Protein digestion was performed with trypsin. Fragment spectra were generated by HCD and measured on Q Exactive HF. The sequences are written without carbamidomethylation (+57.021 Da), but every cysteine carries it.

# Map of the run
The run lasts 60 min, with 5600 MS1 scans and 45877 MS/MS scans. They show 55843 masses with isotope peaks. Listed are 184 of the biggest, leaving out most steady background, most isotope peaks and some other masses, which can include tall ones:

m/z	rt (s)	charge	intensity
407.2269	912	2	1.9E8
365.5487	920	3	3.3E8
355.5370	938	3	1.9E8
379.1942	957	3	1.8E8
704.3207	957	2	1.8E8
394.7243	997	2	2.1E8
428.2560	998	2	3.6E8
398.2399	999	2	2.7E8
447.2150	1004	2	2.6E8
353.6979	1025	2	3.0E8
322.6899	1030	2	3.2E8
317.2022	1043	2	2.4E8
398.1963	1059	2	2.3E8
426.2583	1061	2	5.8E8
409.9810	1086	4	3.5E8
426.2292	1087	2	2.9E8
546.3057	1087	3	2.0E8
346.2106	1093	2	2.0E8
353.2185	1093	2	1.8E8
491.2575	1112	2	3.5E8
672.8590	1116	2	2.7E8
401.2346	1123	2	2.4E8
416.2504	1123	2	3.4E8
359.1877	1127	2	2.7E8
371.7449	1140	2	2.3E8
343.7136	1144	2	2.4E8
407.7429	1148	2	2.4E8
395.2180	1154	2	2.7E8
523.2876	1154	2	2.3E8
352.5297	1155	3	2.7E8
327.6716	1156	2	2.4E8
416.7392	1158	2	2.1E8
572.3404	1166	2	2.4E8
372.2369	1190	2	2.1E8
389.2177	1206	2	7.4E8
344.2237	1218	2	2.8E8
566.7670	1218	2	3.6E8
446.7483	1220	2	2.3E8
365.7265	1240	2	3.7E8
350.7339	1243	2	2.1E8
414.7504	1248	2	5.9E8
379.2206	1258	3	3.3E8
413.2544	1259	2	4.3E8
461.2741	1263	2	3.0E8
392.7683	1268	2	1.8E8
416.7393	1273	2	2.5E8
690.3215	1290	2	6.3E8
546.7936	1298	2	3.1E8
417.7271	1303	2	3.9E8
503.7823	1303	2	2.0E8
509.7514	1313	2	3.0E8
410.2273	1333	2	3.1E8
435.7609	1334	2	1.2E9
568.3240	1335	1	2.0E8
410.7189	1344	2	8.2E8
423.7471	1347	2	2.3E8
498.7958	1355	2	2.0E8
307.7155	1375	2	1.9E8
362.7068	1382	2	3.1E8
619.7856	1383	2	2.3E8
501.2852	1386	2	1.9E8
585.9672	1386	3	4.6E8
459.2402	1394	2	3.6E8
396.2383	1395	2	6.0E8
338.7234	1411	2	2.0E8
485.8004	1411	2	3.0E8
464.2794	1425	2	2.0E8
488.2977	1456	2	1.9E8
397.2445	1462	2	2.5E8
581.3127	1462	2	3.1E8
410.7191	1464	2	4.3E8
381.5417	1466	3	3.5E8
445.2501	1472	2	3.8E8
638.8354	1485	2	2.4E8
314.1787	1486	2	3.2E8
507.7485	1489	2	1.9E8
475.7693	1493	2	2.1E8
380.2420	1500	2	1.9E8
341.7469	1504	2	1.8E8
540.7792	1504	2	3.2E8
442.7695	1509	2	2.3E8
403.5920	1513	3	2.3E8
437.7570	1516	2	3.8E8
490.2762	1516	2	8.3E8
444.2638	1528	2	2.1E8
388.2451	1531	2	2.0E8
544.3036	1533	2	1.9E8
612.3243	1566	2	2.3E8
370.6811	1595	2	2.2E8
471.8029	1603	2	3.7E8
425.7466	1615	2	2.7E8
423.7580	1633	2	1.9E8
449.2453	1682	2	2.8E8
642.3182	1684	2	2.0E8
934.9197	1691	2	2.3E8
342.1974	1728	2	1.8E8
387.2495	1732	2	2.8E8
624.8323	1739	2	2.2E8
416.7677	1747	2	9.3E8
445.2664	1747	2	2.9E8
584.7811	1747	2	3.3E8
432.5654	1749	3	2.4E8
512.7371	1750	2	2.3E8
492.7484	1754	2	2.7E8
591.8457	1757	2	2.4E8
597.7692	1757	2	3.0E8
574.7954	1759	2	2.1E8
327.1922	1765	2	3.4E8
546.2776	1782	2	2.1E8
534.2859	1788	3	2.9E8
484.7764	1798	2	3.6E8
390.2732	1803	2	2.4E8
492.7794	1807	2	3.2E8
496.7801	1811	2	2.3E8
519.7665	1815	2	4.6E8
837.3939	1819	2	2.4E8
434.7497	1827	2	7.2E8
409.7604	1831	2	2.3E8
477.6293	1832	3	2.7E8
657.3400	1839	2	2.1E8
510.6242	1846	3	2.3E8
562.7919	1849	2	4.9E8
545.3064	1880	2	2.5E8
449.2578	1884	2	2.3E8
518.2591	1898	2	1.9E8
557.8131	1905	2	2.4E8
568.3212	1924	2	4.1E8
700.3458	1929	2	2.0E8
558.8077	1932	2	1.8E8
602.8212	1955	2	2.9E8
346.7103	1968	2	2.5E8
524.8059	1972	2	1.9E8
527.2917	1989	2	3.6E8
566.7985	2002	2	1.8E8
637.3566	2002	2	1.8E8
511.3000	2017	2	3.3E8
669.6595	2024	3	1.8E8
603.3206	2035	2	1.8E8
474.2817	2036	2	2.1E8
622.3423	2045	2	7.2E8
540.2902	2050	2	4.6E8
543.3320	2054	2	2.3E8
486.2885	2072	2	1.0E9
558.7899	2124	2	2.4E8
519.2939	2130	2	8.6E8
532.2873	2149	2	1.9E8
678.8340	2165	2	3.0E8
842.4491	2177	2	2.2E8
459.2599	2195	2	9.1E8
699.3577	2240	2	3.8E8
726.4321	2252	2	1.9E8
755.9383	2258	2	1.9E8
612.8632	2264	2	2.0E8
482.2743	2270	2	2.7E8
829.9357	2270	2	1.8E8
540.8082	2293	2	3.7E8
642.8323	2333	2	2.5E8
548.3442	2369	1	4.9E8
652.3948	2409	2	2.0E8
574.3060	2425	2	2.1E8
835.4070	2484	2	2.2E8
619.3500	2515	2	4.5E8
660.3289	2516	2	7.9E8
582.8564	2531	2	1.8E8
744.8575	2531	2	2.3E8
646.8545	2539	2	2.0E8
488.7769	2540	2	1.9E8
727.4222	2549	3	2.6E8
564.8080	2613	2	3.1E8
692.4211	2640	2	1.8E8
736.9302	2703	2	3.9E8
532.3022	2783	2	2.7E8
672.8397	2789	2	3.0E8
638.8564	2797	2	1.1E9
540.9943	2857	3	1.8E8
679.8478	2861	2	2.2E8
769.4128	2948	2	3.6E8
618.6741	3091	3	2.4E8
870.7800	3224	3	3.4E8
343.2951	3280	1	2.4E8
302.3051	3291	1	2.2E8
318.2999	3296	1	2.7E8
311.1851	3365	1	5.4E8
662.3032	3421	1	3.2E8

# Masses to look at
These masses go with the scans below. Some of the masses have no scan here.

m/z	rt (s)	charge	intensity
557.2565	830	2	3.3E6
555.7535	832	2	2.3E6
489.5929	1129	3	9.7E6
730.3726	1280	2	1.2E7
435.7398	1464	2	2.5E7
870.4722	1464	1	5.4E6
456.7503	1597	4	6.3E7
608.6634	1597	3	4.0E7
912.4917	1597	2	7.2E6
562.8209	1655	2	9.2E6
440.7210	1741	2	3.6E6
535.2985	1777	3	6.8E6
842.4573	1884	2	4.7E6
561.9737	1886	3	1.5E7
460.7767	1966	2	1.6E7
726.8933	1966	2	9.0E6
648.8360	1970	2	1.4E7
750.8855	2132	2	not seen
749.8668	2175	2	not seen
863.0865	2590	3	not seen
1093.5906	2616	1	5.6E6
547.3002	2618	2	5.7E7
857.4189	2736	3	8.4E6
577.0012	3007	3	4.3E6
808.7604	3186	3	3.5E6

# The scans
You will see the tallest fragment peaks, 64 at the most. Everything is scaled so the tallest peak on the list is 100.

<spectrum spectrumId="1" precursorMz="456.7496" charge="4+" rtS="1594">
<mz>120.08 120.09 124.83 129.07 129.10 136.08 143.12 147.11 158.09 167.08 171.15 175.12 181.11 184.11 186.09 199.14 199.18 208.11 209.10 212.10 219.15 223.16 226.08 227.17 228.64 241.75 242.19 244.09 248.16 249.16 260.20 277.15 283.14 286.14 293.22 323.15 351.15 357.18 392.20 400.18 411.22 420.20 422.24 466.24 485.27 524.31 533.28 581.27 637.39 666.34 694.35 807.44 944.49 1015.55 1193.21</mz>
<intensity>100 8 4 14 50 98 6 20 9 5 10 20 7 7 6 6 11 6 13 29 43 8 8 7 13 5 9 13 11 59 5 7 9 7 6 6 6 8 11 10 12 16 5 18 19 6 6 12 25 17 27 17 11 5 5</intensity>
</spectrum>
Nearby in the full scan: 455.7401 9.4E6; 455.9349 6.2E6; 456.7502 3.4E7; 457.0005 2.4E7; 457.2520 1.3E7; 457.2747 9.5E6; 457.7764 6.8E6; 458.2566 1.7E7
Peptide matches:
  LKNEIPNAHILDQYR	near certain
Peak labels: immonium Y 136.08 | y(1)-NH3 158.09 | y(1) 175.12 | b(2) 242.19 | int(PNA) 283.14 | int(NAH) 323.15 | int(NEI) 357.18 | int(PNAH) 420.20 | y(3) 466.24 | b(4) 485.27 | int(PNAHI) 533.28 | y(4) 581.27 | y(5) 694.35 | y(6) 807.44 | y(7) 944.49

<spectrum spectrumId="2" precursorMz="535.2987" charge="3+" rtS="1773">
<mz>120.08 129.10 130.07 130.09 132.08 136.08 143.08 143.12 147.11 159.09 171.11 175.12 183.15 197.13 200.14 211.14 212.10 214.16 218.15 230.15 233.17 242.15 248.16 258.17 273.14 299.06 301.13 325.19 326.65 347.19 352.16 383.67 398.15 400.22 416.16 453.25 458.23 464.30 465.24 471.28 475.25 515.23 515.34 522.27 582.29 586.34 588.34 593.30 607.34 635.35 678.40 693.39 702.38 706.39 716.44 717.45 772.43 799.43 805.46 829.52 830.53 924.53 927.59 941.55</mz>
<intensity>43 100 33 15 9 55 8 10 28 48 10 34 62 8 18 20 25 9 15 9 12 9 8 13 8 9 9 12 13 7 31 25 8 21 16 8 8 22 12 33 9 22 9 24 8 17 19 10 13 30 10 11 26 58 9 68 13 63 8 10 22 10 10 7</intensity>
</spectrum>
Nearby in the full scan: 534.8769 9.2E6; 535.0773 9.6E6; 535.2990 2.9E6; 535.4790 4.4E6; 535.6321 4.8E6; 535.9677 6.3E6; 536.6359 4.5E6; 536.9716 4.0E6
Peptide matches:
  VDHIGIAVPNLQEAK	near certain
Peak labels: y(1)-H2O 129.10 | y(1)-NH3 130.09 | y(1) 147.11 | y(2)-H2O 200.14 | y(2) 218.15 | int(GIA) 242.15 | int(PNL) 325.19 | y(3) 347.19 | b(3) 352.16 | y(7)++ 400.22 | int(PNLQ) 453.25 | y(4)-NH3 458.23 | b(4) 465.24 | y(4) 475.25 | b(5) 522.27 | int(PNLQE) 582.29 | y(5) 588.34 | b(6) 635.35 | a(7) 678.40 | y(6) 702.38 | b(7) 706.39 | y(7) 799.43 | b(8) 805.46

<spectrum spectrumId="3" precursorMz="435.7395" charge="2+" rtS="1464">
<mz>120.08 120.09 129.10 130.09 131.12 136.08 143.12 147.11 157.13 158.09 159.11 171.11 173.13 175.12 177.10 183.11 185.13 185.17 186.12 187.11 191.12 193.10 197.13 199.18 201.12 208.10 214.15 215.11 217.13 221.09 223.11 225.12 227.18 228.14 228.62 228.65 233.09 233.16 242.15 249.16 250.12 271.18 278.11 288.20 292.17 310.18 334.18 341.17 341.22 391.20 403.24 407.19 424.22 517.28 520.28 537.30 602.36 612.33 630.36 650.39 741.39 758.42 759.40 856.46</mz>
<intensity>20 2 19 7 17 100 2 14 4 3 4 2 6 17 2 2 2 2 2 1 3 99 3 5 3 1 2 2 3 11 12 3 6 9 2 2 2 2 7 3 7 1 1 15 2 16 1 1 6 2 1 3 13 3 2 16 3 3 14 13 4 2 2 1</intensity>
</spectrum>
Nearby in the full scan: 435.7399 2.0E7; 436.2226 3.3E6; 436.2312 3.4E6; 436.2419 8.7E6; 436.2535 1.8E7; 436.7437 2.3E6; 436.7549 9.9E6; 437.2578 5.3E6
Peptide matches:
  GYILNYK	near certain
Peak labels: y(1)-H2O 129.10 | y(1)-NH3 130.09 | immonium Y 136.08 | y(1) 147.11 | a(2) 193.10 | int(IL-CO) 199.18 | b(2) 221.09 | int(IL) 227.18 | int(LN) 228.14 | int(NY-CO) 250.12 | int(NY) 278.11 | y(2)-H2O 292.17 | y(2) 310.18 | int(ILN) 341.22 | int(LNY) 391.20 | y(3)-NH3 407.19 | y(3) 424.22 | y(4)-NH3 520.28 | y(4) 537.30 | y(5) 650.39

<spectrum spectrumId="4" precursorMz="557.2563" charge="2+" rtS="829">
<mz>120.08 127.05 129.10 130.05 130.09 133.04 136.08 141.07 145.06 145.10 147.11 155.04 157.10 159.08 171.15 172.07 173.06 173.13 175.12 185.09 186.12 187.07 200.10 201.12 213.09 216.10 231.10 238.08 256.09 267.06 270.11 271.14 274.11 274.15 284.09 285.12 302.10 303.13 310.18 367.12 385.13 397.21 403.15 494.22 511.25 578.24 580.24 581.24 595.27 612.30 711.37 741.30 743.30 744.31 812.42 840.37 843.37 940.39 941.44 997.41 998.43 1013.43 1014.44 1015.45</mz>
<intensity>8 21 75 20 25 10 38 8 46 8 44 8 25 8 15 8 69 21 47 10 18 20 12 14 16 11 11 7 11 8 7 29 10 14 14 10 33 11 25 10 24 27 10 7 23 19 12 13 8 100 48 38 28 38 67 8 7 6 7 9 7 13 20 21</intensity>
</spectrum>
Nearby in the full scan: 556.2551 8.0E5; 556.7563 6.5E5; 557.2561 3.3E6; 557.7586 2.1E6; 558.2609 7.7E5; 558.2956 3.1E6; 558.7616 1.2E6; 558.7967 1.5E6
Peptide matches:
  VGNVYCQDR with an M+3 precursor	near certain
Peak labels: a(2) 129.10 | immonium C(cam) 133.04 | immonium Y 136.08 | b(2) 157.10 | y(1) 175.12 | b(3) 271.14 | y(4) 578.24 | y(5) 741.30 | y(6) 840.37

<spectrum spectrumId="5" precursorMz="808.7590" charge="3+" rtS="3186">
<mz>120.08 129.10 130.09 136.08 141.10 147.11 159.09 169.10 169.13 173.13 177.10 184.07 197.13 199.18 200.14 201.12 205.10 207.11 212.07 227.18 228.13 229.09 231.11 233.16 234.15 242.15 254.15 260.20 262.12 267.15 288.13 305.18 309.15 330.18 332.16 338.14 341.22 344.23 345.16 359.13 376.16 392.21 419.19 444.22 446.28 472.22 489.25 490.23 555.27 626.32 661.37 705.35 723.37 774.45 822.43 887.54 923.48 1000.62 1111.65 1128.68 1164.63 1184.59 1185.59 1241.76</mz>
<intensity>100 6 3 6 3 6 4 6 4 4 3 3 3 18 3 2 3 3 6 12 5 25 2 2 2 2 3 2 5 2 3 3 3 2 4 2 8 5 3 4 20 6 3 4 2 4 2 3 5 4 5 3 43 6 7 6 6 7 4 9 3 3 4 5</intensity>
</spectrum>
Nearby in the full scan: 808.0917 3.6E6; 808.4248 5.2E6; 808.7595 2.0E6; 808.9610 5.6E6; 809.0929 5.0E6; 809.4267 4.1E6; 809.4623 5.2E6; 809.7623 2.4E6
Peptide matches:
  IINIASMLSFFGGFTVPAYSASK with an M+3 precursor	near certain
Peak labels: immonium F 120.08 | y(1)-H2O 129.10 | y(1)-NH3 130.09 | immonium Y 136.08 | int(PA-CO) 141.10 | y(1) 147.11 | int(PA) 169.10 | int(VP-CO) 169.13 | int(LS-CO) 173.13 | int(FG-CO) 177.10 | int(VP) 197.13 | a(2) 199.18 | int(IN-CO) 200.14 | int(LS) 201.12 | int(FG) 205.10 | b(2) 227.18 | int(IN) 228.13 | y(2) 234.15 | int(FGG) 262.12 | y(3) 305.18 | int(PAY) 332.16 | b(3) 341.22 | y(4) 392.21 | int(SMLS) 419.19 | int(PAYSA) 490.23 | y(5) 555.27 | y(6) 626.32 | y(7)-H2O 705.35 | y(7) 723.37 | y(8) 822.43 | y(9) 923.48 | y(12) 1184.59 | y(12) isotope 1185.59

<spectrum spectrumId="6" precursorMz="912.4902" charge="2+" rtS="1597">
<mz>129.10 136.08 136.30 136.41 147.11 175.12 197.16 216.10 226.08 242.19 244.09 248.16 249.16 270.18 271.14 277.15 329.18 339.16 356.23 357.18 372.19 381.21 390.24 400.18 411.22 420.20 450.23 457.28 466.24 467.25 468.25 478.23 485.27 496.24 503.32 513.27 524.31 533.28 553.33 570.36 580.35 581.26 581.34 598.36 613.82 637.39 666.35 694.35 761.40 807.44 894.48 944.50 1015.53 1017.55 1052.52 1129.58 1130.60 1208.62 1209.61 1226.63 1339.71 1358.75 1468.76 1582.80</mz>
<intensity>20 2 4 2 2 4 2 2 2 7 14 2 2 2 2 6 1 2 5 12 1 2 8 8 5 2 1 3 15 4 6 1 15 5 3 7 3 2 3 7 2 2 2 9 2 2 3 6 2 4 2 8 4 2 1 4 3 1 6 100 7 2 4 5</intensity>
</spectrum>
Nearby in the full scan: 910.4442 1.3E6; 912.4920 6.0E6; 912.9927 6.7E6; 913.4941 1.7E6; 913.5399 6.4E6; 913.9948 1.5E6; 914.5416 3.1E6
Same neutral mass as scan 1, at another charge and at about the same time. Recurring here: that scan's b(2), b(4), y(1), y(3), y(4), y(5), y(6) and y(7).
Peptide matches:
  LKNEIPNAHILDQYR	near certain
Peak labels: immonium Y 136.08 | y(1) 175.12 | int(NE-CO) 216.10 | int(NE-H2O) 226.08 | b(2) 242.19 | int(NE) 244.09 | b(3) 356.23 | int(NEI) 357.18 | int(KNE) 372.19 | int(PNAH) 420.20 | a(4) 457.28 | y(3) 466.24 | b(4)-NH3 468.25 | b(4) 485.27 | int(PNAHI) 533.28 | a(5) 570.36 | b(5)-H2O 580.35 | y(4) 581.26 | b(5) 598.36 | y(10)++ 613.82 | y(5) 694.35 | y(6) 807.44 | y(7) 944.50 | y(8) 1015.53 | b(9) 1017.55 | y(9) 1129.58 | y(10)-H2O 1208.62 | y(10)-NH3 1209.61 | y(10) 1226.63 | y(11) 1339.71 | b(12) 1358.75 | y(12) 1468.76 | y(13) 1582.80

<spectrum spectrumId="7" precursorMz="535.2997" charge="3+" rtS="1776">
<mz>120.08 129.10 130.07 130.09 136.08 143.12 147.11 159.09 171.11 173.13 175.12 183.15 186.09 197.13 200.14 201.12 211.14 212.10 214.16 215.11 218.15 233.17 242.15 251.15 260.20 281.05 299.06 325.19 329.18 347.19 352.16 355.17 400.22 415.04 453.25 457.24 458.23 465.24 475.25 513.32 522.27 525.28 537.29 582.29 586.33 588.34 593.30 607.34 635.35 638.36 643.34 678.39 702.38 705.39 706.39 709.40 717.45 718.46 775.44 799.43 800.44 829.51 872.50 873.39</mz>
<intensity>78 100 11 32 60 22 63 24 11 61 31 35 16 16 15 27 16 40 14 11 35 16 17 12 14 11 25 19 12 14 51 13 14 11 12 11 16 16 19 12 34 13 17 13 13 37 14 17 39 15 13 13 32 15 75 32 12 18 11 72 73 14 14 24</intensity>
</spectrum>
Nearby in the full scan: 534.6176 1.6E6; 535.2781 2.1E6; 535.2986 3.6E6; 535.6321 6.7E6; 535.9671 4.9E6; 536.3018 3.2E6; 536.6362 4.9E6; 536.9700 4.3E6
Same precursor as scan 2 and at about the same time. The peaks in common include scan 2's y(1), y(2), y(3), y(4), y(5), y(6), y(7) and y(7)++.
Peptide matches:
  VDHIGIAVPNLQEAK	near certain
Peak labels: y(1)-H2O 129.10 | y(1)-NH3 130.09 | y(1) 147.11 | y(2)-H2O 200.14 | y(2)-NH3 201.12 | y(2) 218.15 | int(GIA) 242.15 | int(PNL) 325.19 | y(3)-H2O 329.18 | y(3) 347.19 | b(3) 352.16 | y(7)++ 400.22 | y(4)-H2O 457.24 | y(4)-NH3 458.23 | b(4) 465.24 | y(4) 475.25 | b(5) 522.27 | int(PNLQE) 582.29 | y(5) 588.34 | b(6) 635.35 | a(7) 678.39 | y(6) 702.38 | b(7) 706.39 | y(7) 799.43 | y(7) isotope 800.44

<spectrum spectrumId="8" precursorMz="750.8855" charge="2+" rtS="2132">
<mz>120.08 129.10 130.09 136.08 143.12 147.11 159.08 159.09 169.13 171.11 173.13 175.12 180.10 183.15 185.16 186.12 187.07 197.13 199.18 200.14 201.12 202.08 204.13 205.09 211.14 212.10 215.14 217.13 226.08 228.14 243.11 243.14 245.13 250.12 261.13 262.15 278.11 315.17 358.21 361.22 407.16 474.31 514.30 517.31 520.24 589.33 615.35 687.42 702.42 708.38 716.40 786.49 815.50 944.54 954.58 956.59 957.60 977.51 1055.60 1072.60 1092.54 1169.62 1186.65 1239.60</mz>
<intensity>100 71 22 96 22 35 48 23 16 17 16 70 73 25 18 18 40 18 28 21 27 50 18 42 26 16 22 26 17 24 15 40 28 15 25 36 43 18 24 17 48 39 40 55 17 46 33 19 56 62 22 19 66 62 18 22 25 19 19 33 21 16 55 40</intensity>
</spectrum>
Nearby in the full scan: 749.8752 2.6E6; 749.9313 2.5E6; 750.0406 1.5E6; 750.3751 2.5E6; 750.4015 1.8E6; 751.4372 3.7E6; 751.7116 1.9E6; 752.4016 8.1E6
Peptide matches:
  DAQNQELLDLVSR	near certain
Peak labels: a(2) 159.08 | y(1) 175.12 | b(2) 187.07 | y(2)-NH3 245.13 | y(2) 262.15 | y(3) 361.22 | y(4) 474.31 | y(5) 589.33 | y(6) 702.42 | y(7) 815.50 | y(8) 944.54 | y(9) 1072.60 | y(10)-NH3 1169.62 | y(10) 1186.65

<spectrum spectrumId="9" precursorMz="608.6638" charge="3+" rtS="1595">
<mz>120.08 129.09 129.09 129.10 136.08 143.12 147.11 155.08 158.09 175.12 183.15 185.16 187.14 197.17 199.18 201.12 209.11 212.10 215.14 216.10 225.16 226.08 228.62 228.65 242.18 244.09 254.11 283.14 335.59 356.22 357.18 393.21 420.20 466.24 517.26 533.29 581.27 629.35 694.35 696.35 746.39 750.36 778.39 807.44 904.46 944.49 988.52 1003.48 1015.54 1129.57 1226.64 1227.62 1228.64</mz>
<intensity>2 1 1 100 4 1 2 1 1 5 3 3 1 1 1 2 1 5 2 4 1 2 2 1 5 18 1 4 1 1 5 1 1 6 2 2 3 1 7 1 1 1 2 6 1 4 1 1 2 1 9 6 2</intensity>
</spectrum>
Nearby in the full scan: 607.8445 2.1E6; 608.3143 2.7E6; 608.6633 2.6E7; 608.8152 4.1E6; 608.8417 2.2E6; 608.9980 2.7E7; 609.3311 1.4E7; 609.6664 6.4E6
Same neutral mass as scan 1, at another charge and at about the same time. The peaks in common include scan 1's b(2), y(1), y(3), y(4), y(5), y(6) and y(7).
Peptide matches:
  LKNEIPNAHILDQYR	near certain
Peak labels: immonium Y 136.08 | y(1)-NH3 158.09 | y(1) 175.12 | b(2)-NH3 225.16 | b(2) 242.18 | int(PNA) 283.14 | b(3) 356.22 | int(NEI) 357.18 | int(PNAH) 420.20 | y(3) 466.24 | y(4) 581.27 | y(5) 694.35 | y(6) 807.44 | y(7) 944.49 | y(8) 1015.54 | y(9) 1129.57 | y(10) 1226.64

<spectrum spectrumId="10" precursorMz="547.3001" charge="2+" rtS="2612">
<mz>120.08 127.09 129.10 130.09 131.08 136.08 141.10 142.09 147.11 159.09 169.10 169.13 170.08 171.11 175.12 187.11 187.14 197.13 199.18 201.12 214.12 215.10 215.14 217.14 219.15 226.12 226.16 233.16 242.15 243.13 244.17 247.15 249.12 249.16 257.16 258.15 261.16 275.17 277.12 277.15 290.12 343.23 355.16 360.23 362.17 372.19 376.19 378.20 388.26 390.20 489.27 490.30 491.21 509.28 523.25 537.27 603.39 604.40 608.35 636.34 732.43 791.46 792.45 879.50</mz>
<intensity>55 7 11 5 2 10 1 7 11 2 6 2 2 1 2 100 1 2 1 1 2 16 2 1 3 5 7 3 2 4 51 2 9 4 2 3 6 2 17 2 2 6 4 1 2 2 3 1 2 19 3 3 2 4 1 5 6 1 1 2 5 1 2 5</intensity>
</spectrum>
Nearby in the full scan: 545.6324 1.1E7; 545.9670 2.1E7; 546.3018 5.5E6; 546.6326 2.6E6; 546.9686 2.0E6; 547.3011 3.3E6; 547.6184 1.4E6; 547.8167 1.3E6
Peptide matches:
  DVFELFVPK	near certain
Peak labels: immonium F 120.08 | y(1)-H2O 129.10 | y(1)-NH3 130.09 | y(1) 147.11 | int(VP-CO) 169.13 | a(2) 187.11 | int(VP) 197.13 | b(2) 215.10 | int(EL-CO) 215.14 | int(VF-CO) 219.15 | y(2)-H2O 226.16 | int(LF-CO) 233.16 | int(EL) 243.13 | y(2) 244.17 | int(VF) 247.15 | int(FE-CO) 249.12 | int(LF) 261.16 | int(FE) 277.12 | y(3) 343.23 | int(LFV) 360.23 | b(3) 362.17 | int(FEL-H2O) 372.19 | int(VFE) 376.19 | int(FEL) 390.20 | int(VFEL) 489.27 | y(4) 490.30 | b(4) 491.21 | int(FELF) 537.27 | y(5) 603.39 | y(6) 732.43 | y(7) 879.50

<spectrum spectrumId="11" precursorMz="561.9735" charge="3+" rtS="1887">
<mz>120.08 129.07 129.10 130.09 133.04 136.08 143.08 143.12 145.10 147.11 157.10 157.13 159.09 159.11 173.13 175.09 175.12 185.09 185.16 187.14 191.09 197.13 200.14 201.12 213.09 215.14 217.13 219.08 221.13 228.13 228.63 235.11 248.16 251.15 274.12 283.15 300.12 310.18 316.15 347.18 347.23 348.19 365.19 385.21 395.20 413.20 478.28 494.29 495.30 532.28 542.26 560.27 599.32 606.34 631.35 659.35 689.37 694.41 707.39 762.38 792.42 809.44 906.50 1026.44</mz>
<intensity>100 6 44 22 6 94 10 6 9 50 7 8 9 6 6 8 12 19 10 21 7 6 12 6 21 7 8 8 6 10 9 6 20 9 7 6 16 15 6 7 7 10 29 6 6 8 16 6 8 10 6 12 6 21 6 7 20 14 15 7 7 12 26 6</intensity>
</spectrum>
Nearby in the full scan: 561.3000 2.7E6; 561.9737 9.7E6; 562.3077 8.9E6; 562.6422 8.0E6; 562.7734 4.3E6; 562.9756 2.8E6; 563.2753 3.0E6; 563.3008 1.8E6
Peptide matches:
  NLHLQTAPDSLFVTK	near certain
Peak labels: immonium F 120.08 | y(1)-H2O 129.10 | y(1)-NH3 130.09 | y(1) 147.11 | int(SL-CO) 173.13 | int(PD-CO) 185.09 | a(2) 200.14 | int(SL) 201.12 | int(PD) 213.09 | b(2) 228.13 | y(2) 248.16 | int(LH) 251.15 | int(PDS) 300.12 | int(DSL) 316.15 | b(3)-H2O 347.18 | y(3) 347.23 | int(SLF) 348.19 | b(3) 365.19 | int(PDSL) 413.20 | b(4) 478.28 | y(4) 494.29 | int(PDSLF) 560.27 | b(5) 606.34 | b(6)-H2O 689.37 | y(6) 694.41 | b(6) 707.39 | y(7)-NH3 792.42 | y(7) 809.44 | y(8) 906.50

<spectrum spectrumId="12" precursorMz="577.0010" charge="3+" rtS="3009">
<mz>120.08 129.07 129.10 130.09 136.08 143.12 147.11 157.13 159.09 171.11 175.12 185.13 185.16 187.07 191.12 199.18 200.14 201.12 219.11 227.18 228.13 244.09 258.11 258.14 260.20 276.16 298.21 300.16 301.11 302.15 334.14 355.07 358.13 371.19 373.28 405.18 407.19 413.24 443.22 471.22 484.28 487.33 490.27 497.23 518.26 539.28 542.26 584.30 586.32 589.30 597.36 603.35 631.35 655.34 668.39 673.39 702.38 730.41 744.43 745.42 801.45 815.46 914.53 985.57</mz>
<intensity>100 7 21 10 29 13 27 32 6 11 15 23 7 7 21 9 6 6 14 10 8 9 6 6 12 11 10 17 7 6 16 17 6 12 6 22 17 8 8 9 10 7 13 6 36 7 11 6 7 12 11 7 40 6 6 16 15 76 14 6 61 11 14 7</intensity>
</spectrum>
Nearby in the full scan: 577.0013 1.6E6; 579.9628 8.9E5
Peptide matches:
  FADAIILAIAGGENLLK	near certain
Peak labels: immonium F 120.08 | int(AG) 129.07 | y(1)-H2O 129.10 | y(1)-NH3 130.09 | y(1) 147.11 | int(AI-CO) 157.13 | int(AI) 185.13 | int(AD) 187.07 | a(2) 191.12 | int(II-CO) 199.18 | int(NL-CO) 200.14 | b(2) 219.11 | int(II) 227.18 | int(NL) 228.13 | int(EN) 244.09 | int(ADA) 258.11 | y(2) 260.20 | int(AII) 298.21 | int(DAI) 300.16 | int(GEN) 301.11 | b(3) 334.14 | int(GGEN) 358.13 | int(ADAI) 371.19 | y(3) 373.28 | b(4) 405.18 | int(DAII) 413.24 | y(10)-H2O++ 484.28 | y(4) 487.33 | a(5) 490.27 | b(5) 518.26 | y(12)-H2O++ 597.36 | a(6) 603.35 | b(6) 631.35 | y(6) 673.39 | y(7) 730.41 | b(7) 744.43 | y(8) 801.45 | b(8) 815.46 | y(9) 914.53 | y(10) 985.57

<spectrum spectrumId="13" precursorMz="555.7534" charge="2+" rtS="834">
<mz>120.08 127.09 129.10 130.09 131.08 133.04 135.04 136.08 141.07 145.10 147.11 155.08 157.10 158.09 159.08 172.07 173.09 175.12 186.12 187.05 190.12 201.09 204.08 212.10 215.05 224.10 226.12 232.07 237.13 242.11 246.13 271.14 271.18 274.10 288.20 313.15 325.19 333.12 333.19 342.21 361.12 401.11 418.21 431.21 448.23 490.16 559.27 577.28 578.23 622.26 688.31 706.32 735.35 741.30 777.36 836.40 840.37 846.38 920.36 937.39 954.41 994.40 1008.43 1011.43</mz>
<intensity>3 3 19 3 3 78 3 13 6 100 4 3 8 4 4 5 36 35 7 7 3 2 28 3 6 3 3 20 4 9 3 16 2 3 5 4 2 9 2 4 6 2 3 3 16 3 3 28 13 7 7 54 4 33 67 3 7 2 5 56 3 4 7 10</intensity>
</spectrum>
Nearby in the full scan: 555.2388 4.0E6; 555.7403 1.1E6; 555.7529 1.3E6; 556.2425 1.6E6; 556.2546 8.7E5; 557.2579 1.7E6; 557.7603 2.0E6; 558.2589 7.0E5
Peptide matches:
  VGNVYCQDR	near certain
Peak labels: a(2) 129.10 | immonium C(cam) 133.04 | immonium Y 136.08 | b(2) 157.10 | y(1)-NH3 158.09 | y(1) 175.12 | b(3) 271.14 | y(3) 418.21 | y(4) 578.23 | y(5) 741.30 | y(6) 840.37 | y(7)-NH3 937.39 | y(7) 954.41 | y(8)-NH3 994.40 | y(8) 1011.43

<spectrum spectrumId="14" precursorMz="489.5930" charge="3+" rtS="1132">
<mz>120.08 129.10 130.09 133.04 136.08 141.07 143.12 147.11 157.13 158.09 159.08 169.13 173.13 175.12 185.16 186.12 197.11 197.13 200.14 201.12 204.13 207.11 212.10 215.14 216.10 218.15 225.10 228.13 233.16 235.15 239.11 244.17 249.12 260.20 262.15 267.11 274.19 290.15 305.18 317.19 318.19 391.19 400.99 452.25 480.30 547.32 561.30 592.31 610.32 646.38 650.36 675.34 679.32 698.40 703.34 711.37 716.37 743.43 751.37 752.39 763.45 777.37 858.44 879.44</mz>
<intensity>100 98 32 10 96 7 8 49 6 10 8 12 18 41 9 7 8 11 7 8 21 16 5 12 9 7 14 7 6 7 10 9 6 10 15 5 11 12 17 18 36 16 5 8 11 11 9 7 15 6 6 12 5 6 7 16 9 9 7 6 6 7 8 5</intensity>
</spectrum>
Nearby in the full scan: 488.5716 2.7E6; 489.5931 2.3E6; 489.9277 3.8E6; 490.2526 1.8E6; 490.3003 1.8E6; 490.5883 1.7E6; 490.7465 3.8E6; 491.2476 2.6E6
Peptide matches:
  KLTHEFTGTFTGK	near certain
Peak labels: immonium F 120.08 | y(1)-H2O 129.10 | y(1)-NH3 130.09 | y(1) 147.11 | y(2)-H2O 186.12 | y(2) 204.13 | y(3) 305.18 | y(4) 452.25 | b(4) 480.30 | b(5)-NH3 592.31 | y(6) 610.32 | y(7) 711.37 | y(8) 858.44

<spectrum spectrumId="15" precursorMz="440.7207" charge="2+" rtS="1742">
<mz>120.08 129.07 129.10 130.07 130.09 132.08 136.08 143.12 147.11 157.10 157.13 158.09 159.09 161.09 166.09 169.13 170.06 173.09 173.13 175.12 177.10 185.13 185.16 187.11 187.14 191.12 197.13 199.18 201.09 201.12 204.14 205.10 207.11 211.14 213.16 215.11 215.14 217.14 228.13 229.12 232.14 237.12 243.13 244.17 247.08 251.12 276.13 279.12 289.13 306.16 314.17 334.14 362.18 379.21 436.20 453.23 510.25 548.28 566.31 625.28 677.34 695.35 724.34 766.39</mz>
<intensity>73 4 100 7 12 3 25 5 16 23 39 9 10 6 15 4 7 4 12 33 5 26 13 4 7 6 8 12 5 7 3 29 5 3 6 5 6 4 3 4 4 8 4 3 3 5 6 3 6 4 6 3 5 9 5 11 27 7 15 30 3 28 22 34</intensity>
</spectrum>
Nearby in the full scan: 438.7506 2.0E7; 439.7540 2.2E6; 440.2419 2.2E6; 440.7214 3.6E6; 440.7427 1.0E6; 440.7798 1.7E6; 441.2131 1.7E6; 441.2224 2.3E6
Peptide matches:
  GVVDMFGR	very likely
Peak labels: immonium F 120.08 | a(2) 129.10 | b(2) 157.10 | y(1)-NH3 158.09 | y(1) 175.12 | int(FG-CO) 177.10 | int(FG) 205.10 | y(2) 232.14 | int(DM) 247.08 | int(MF-CO) 251.12 | int(MF) 279.12 | y(3)-NH3 362.18 | y(3) 379.21 | y(4) 510.25 | y(5) 625.28 | y(6) 724.34
Likely also present: IAEIFMR, 2+, precursor 440.24. Ions: b(2) 185.13 | y(2) 306.16 | b(3) 314.17 | y(3) 453.23 | y(4) 566.31 | y(5) 695.35 | y(6) 766.39

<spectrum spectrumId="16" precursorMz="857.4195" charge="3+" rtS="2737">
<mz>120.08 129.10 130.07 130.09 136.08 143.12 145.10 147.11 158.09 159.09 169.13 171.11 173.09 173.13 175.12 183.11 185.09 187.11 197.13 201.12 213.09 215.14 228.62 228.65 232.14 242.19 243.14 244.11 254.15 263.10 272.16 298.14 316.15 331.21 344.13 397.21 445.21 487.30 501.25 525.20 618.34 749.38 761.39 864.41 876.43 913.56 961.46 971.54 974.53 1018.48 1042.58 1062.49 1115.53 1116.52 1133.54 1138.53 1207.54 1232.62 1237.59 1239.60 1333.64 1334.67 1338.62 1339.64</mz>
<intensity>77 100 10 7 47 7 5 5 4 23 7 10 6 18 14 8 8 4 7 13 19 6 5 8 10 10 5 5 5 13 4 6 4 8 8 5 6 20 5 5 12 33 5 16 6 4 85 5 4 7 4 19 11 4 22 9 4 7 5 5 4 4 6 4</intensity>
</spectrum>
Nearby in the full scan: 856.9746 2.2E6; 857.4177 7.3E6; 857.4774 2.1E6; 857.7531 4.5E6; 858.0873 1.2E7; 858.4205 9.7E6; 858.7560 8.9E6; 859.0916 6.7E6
Peptide matches:
  IKEGWFDFDVTVATPDMMGVVGR	near certain
Peak labels: immonium F 120.08 | int(VA-CO) 143.12 | int(AT-CO) 145.10 | y(1)-NH3 158.09 | immonium W 159.09 | int(VA) 171.11 | int(AT) 173.09 | int(VT-CO) 173.13 | y(1) 175.12 | int(VT-H2O) 183.11 | int(PD-CO) 185.09 | int(VT) 201.12 | int(PD) 213.09 | y(2) 232.14 | b(2) 242.19 | int(TVA-H2O) 254.15 | int(FD) 263.10 | int(TVA) 272.16 | int(DVT-H2O) 298.14 | int(DVT) 316.15 | y(3) 331.21 | int(PDM) 344.13 | y(5) 487.30 | int(KEGW) 501.25 | int(FDFD) 525.20 | y(6) 618.34 | y(7) 749.38 | b(6) 761.39 | y(8) 864.41 | b(7) 876.43 | y(9) 961.46 | y(10) 1062.49 | y(11)-H2O 1115.53 | y(11)-NH3 1116.52 | y(11) 1133.54 | b(9) 1138.53 | y(12) 1232.62 | b(10) 1237.59 | b(11) 1338.62

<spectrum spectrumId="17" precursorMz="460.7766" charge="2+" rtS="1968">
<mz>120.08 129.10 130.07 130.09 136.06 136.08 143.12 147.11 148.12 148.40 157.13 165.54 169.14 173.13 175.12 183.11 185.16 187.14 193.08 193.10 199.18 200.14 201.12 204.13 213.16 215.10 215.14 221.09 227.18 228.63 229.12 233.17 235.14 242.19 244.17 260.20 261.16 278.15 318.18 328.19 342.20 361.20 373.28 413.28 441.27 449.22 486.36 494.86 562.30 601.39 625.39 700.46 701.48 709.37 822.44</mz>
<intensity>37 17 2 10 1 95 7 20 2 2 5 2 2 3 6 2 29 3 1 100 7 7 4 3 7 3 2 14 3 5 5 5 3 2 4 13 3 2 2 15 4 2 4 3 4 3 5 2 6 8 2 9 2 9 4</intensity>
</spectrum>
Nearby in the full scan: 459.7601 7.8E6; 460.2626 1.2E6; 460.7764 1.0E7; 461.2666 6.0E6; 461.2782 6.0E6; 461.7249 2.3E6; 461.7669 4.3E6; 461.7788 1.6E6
Peptide matches:
  GYVDLIIK	near certain
Peak labels: y(1)-H2O 129.10 | y(1)-NH3 130.09 | immonium Y 136.08 | y(1) 147.11 | y(1) isotope 148.12 | a(2) 193.10 | int(LI-CO) 199.18 | int(DL-CO) 201.12 | int(VD) 215.10 | b(2) 221.09 | int(LI) 227.18 | int(DL) 229.12 | y(2)-H2O 242.19 | y(2) 260.20 | int(VDL) 328.19 | int(DLI) 342.20 | y(3) 373.28 | int(VDLI) 441.27 | y(4) 486.36 | y(5) 601.39 | y(6) 700.46

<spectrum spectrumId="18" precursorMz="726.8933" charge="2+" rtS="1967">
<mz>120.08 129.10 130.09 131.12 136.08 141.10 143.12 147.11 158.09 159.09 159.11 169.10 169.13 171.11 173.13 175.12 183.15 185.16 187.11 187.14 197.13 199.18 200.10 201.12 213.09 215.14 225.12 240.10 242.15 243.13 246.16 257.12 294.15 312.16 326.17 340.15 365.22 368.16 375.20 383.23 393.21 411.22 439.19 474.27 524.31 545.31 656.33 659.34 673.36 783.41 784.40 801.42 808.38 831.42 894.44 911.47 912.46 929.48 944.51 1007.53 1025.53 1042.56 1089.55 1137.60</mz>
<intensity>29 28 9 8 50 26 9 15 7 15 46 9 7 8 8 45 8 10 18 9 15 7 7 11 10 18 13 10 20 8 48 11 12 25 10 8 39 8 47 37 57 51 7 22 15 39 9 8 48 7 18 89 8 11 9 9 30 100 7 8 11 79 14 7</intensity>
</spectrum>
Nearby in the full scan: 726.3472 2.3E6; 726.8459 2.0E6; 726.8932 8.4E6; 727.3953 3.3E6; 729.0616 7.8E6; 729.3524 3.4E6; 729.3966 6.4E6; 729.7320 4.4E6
Peptide matches:
  (pyro)-QISVLQQQAVEAR	near certain
Peak labels: int(AV-CO) 143.12 | y(1)-NH3 158.09 | int(SV-CO) 159.11 | int(SV-H2O) 169.10 | int(AV) 171.11 | int(IS-CO) 173.13 | y(1) 175.12 | int(SV) 187.11 | a(2) 197.13 | int(QA) 200.10 | int(IS) 201.12 | b(2) 225.12 | int(LQ) 242.15 | y(2) 246.16 | int(QQ) 257.12 | b(3)-H2O 294.15 | b(3) 312.16 | y(3) 375.20 | a(4) 383.23 | b(4)-H2O 393.21 | b(4) 411.22 | y(4) 474.27 | b(5) 524.31 | y(5) 545.31 | y(6)-NH3 656.33 | y(6) 673.36 | y(7)-H2O 783.41 | y(7)-NH3 784.40 | y(7) 801.42 | y(8)-H2O 911.47 | y(8)-NH3 912.46 | y(8) 929.48 | y(9)-NH3 1025.53 | y(9) 1042.56

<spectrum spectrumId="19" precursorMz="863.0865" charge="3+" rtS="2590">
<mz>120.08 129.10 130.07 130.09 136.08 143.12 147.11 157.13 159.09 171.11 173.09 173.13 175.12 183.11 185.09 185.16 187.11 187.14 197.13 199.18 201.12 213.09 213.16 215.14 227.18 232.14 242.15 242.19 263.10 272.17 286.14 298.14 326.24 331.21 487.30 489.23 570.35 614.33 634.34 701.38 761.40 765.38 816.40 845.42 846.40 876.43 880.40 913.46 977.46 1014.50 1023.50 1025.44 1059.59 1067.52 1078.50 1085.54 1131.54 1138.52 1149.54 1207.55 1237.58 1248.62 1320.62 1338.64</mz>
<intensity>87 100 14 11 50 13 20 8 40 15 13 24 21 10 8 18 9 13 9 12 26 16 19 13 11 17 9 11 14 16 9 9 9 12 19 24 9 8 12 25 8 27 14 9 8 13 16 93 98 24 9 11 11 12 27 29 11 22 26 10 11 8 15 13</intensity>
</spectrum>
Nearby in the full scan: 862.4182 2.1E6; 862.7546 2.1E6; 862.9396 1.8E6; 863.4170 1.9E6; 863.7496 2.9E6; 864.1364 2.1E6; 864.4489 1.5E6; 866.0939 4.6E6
Peptide matches:
  IKEGWFDFDVTVATPDMM(ox)GVVGR with an M+1 precursor	very likely
Peak labels: immonium F 120.08 | int(VA-CO) 143.12 | immonium W 159.09 | int(VA) 171.11 | int(AT) 173.09 | int(VT-CO) 173.13 | y(1) 175.12 | int(VT-H2O) 183.11 | int(PD-CO) 185.09 | int(VT) 201.12 | int(PD) 213.09 | y(2) 232.14 | b(2) 242.19 | int(FD) 263.10 | y(3) 331.21 | y(5) 487.30 | y(9)++ 489.23 | b(5) 614.33 | y(6) 634.34 | y(7)-CH4SO 701.38 | b(6) 761.40 | y(7) 765.38 | y(8)-CH4SO 816.40 | b(15)-NH3++ 845.42 | b(7) 876.43 | y(8) 880.40 | y(9)-CH4SO 913.46 | y(9) 977.46 | y(10)-CH4SO 1014.50 | b(8) 1023.50 | y(10) 1078.50 | y(11)-CH4SO 1085.54 | y(11)-H2O 1131.54 | b(9) 1138.52 | y(11) 1149.54 | b(10) 1237.58 | y(12) 1248.62 | b(11)-H2O 1320.62 | b(11) 1338.64

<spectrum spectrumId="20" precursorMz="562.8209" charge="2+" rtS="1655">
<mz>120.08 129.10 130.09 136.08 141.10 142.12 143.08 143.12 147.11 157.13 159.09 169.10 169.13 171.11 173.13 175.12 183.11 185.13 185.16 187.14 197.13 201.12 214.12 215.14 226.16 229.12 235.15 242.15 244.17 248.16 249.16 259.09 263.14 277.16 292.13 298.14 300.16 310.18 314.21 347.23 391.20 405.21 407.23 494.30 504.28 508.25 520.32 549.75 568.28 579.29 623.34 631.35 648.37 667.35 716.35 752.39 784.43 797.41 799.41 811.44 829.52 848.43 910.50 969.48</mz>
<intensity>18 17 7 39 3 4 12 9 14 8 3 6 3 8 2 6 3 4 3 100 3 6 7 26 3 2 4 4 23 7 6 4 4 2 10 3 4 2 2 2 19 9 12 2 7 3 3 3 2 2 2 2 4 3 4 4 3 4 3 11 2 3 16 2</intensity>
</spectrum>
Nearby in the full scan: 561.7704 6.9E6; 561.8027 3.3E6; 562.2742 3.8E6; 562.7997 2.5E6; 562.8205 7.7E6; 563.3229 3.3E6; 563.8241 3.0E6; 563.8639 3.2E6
Peptide matches:
  TIVYQIYPK	near certain
Peak labels: y(1)-H2O 129.10 | y(1)-NH3 130.09 | immonium Y 136.08 | y(1) 147.11 | a(2) 187.14 | b(2)-H2O 197.13 | b(2) 215.14 | y(2)-H2O 226.16 | int(VY-CO) 235.15 | int(QI) 242.15 | y(2) 244.17 | int(IY-CO) 249.16 | int(VY) 263.14 | int(IY) 277.16 | int(YQ) 292.13 | b(3) 314.21 | int(VYQ) 391.20 | int(YQI) 405.21 | y(3) 407.23 | int(IVYQ) 504.28 | y(4) 520.32 | int(YQIY) 568.28 | y(5)-NH3 631.35 | y(5) 648.37 | y(6) 811.44 | y(7) 910.50

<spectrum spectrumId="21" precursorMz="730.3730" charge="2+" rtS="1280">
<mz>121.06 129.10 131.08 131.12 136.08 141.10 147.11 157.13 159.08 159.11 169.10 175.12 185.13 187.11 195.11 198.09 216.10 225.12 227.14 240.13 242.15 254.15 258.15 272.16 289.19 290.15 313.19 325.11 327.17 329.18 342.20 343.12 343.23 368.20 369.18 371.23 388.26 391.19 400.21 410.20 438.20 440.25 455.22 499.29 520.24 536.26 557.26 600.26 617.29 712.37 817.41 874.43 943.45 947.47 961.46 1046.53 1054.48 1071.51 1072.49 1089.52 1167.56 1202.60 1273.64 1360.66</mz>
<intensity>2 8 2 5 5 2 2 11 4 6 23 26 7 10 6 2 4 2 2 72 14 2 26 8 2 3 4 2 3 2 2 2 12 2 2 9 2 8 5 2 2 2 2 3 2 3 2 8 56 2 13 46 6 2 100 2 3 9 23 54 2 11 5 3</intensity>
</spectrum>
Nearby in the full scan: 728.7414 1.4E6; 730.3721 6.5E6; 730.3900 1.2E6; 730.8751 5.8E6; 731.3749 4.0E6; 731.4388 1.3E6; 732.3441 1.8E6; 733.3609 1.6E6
Peptide matches:
  VSALQSGSLPETDR	near certain
Peak labels: int(SA-CO) 131.08 | int(AL-CO) 157.13 | int(SA) 159.08 | a(2) 159.11 | b(2)-H2O 169.10 | y(1) 175.12 | int(AL) 185.13 | b(2) 187.11 | int(QS-H2O) 198.09 | int(QS) 216.10 | b(3)-H2O 240.13 | int(LQ) 242.15 | int(SAL-H2O) 254.15 | b(3) 258.15 | int(SAL) 272.16 | y(2) 290.15 | int(ALQ) 313.19 | int(LQS) 329.18 | a(4) 343.23 | b(4) 371.23 | y(3) 391.19 | b(5) 499.29 | y(4) 520.24 | y(10)-H2O++ 536.26 | y(5)-NH3 600.26 | y(5) 617.29 | b(8)-H2O 712.37 | y(7) 817.41 | y(8) 874.43 | y(9)-H2O 943.45 | y(9) 961.46 | y(10)-H2O 1071.51 | y(10)-NH3 1072.49 | y(10) 1089.52 | y(11) 1202.60 | y(12) 1273.64 | y(13) 1360.66

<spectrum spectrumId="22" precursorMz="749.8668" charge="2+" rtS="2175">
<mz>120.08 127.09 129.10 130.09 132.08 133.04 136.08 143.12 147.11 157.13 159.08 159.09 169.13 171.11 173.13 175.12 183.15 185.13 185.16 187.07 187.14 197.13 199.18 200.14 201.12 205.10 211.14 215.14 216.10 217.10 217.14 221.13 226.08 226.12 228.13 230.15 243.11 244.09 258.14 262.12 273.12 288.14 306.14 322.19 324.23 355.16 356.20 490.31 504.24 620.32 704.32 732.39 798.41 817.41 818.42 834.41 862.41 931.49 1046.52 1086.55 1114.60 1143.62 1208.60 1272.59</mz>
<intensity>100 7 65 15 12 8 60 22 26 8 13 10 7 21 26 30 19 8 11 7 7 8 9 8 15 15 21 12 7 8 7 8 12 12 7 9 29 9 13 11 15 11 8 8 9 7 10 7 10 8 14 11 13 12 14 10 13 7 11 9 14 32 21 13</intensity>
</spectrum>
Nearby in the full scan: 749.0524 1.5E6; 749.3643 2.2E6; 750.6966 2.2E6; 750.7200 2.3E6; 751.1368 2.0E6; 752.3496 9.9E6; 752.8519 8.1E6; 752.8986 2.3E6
Peptide matches:
  FGTFDLLAEDNQK with an M+1 precursor	near certain
Peak labels: immonium F 120.08 | y(1)-H2O 129.10 | y(1)-NH3 130.09 | y(1) 147.11 | b(2) 205.10 | y(2)-NH3 258.14 | b(3)-H2O 288.14 | b(3) 306.14 | y(4) 504.24 | y(6) 704.32 | y(7) 817.41 | y(7) isotope 818.42

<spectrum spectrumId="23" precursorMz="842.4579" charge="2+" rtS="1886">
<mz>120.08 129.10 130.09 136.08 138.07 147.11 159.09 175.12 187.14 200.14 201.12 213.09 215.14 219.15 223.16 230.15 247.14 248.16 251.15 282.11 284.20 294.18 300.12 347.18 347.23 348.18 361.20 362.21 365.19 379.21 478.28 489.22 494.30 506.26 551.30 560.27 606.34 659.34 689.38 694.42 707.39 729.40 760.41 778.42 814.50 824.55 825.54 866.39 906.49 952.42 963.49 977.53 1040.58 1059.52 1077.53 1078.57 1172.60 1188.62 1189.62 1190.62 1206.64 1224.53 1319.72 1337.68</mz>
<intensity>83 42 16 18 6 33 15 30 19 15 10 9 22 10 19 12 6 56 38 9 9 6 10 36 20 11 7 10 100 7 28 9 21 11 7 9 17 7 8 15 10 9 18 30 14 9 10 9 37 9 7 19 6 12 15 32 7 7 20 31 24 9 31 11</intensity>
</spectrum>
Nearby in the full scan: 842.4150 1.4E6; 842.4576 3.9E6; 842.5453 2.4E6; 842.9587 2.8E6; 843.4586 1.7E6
Same neutral mass as scan 11, in a different charge state and at about the same time. Shared peaks include scan 11's b(5), b(6), y(1), y(2), y(3), y(4), y(6) and y(8).
Peptide matches:
  NLHLQTAPDSLFVTK	near certain
Peak labels: immonium F 120.08 | y(1)-H2O 129.10 | y(1)-NH3 130.09 | y(1) 147.11 | a(2) 200.14 | int(SL) 201.12 | int(PD) 213.09 | int(FV-CO) 219.15 | int(LH-CO) 223.16 | y(2)-H2O 230.15 | int(FV) 247.14 | y(2) 248.16 | int(LH) 251.15 | int(PDS-H2O) 282.11 | int(PDS) 300.12 | b(3)-H2O 347.18 | y(3) 347.23 | b(3) 365.19 | int(HLQ) 379.21 | b(4) 478.28 | y(4) 494.30 | int(PDSLF) 560.27 | b(5) 606.34 | int(PDSLFV) 659.34 | b(6)-H2O 689.38 | y(6) 694.42 | b(6) 707.39 | b(7)-H2O 760.41 | b(7) 778.42 | y(8) 906.49 | y(9) 977.53 | b(10)-H2O 1059.52 | b(10) 1077.53 | y(10) 1078.57 | b(11)-H2O 1172.60 | y(11)-H2O 1188.62 | y(11)-NH3 1189.62 | b(11) 1190.62 | y(11) 1206.64 | y(12) 1319.72 | b(12) 1337.68

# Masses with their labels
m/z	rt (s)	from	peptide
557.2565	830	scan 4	VGNVYCQDR with an M+3 precursor
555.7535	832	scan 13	VGNVYCQDR
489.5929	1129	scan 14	KLTHEFTGTFTGK
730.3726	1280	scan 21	VSALQSGSLPETDR
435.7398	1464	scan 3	GYILNYK
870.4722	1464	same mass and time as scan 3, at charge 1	GYILNYK
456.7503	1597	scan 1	LKNEIPNAHILDQYR
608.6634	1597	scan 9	LKNEIPNAHILDQYR
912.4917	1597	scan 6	LKNEIPNAHILDQYR
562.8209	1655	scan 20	TIVYQIYPK
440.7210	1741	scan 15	GVVDMFGR
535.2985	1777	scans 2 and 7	VDHIGIAVPNLQEAK
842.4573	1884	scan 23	NLHLQTAPDSLFVTK
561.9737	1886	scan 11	NLHLQTAPDSLFVTK
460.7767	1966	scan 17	GYVDLIIK
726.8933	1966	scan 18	(pyro)-QISVLQQQAVEAR
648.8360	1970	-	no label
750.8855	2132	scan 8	DAQNQELLDLVSR
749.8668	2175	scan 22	FGTFDLLAEDNQK with an M+1 precursor
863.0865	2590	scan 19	IKEGWFDFDVTVATPDMM(ox)GVVGR with an M+1 precursor
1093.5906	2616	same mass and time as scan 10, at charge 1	DVFELFVPK
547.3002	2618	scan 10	DVFELFVPK
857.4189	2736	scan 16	IKEGWFDFDVTVATPDMMGVVGR
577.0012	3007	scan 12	FADAIILAIAGGENLLK
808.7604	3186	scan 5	IINIASMLSFFGGFTVPAYSASK with an M+3 precursor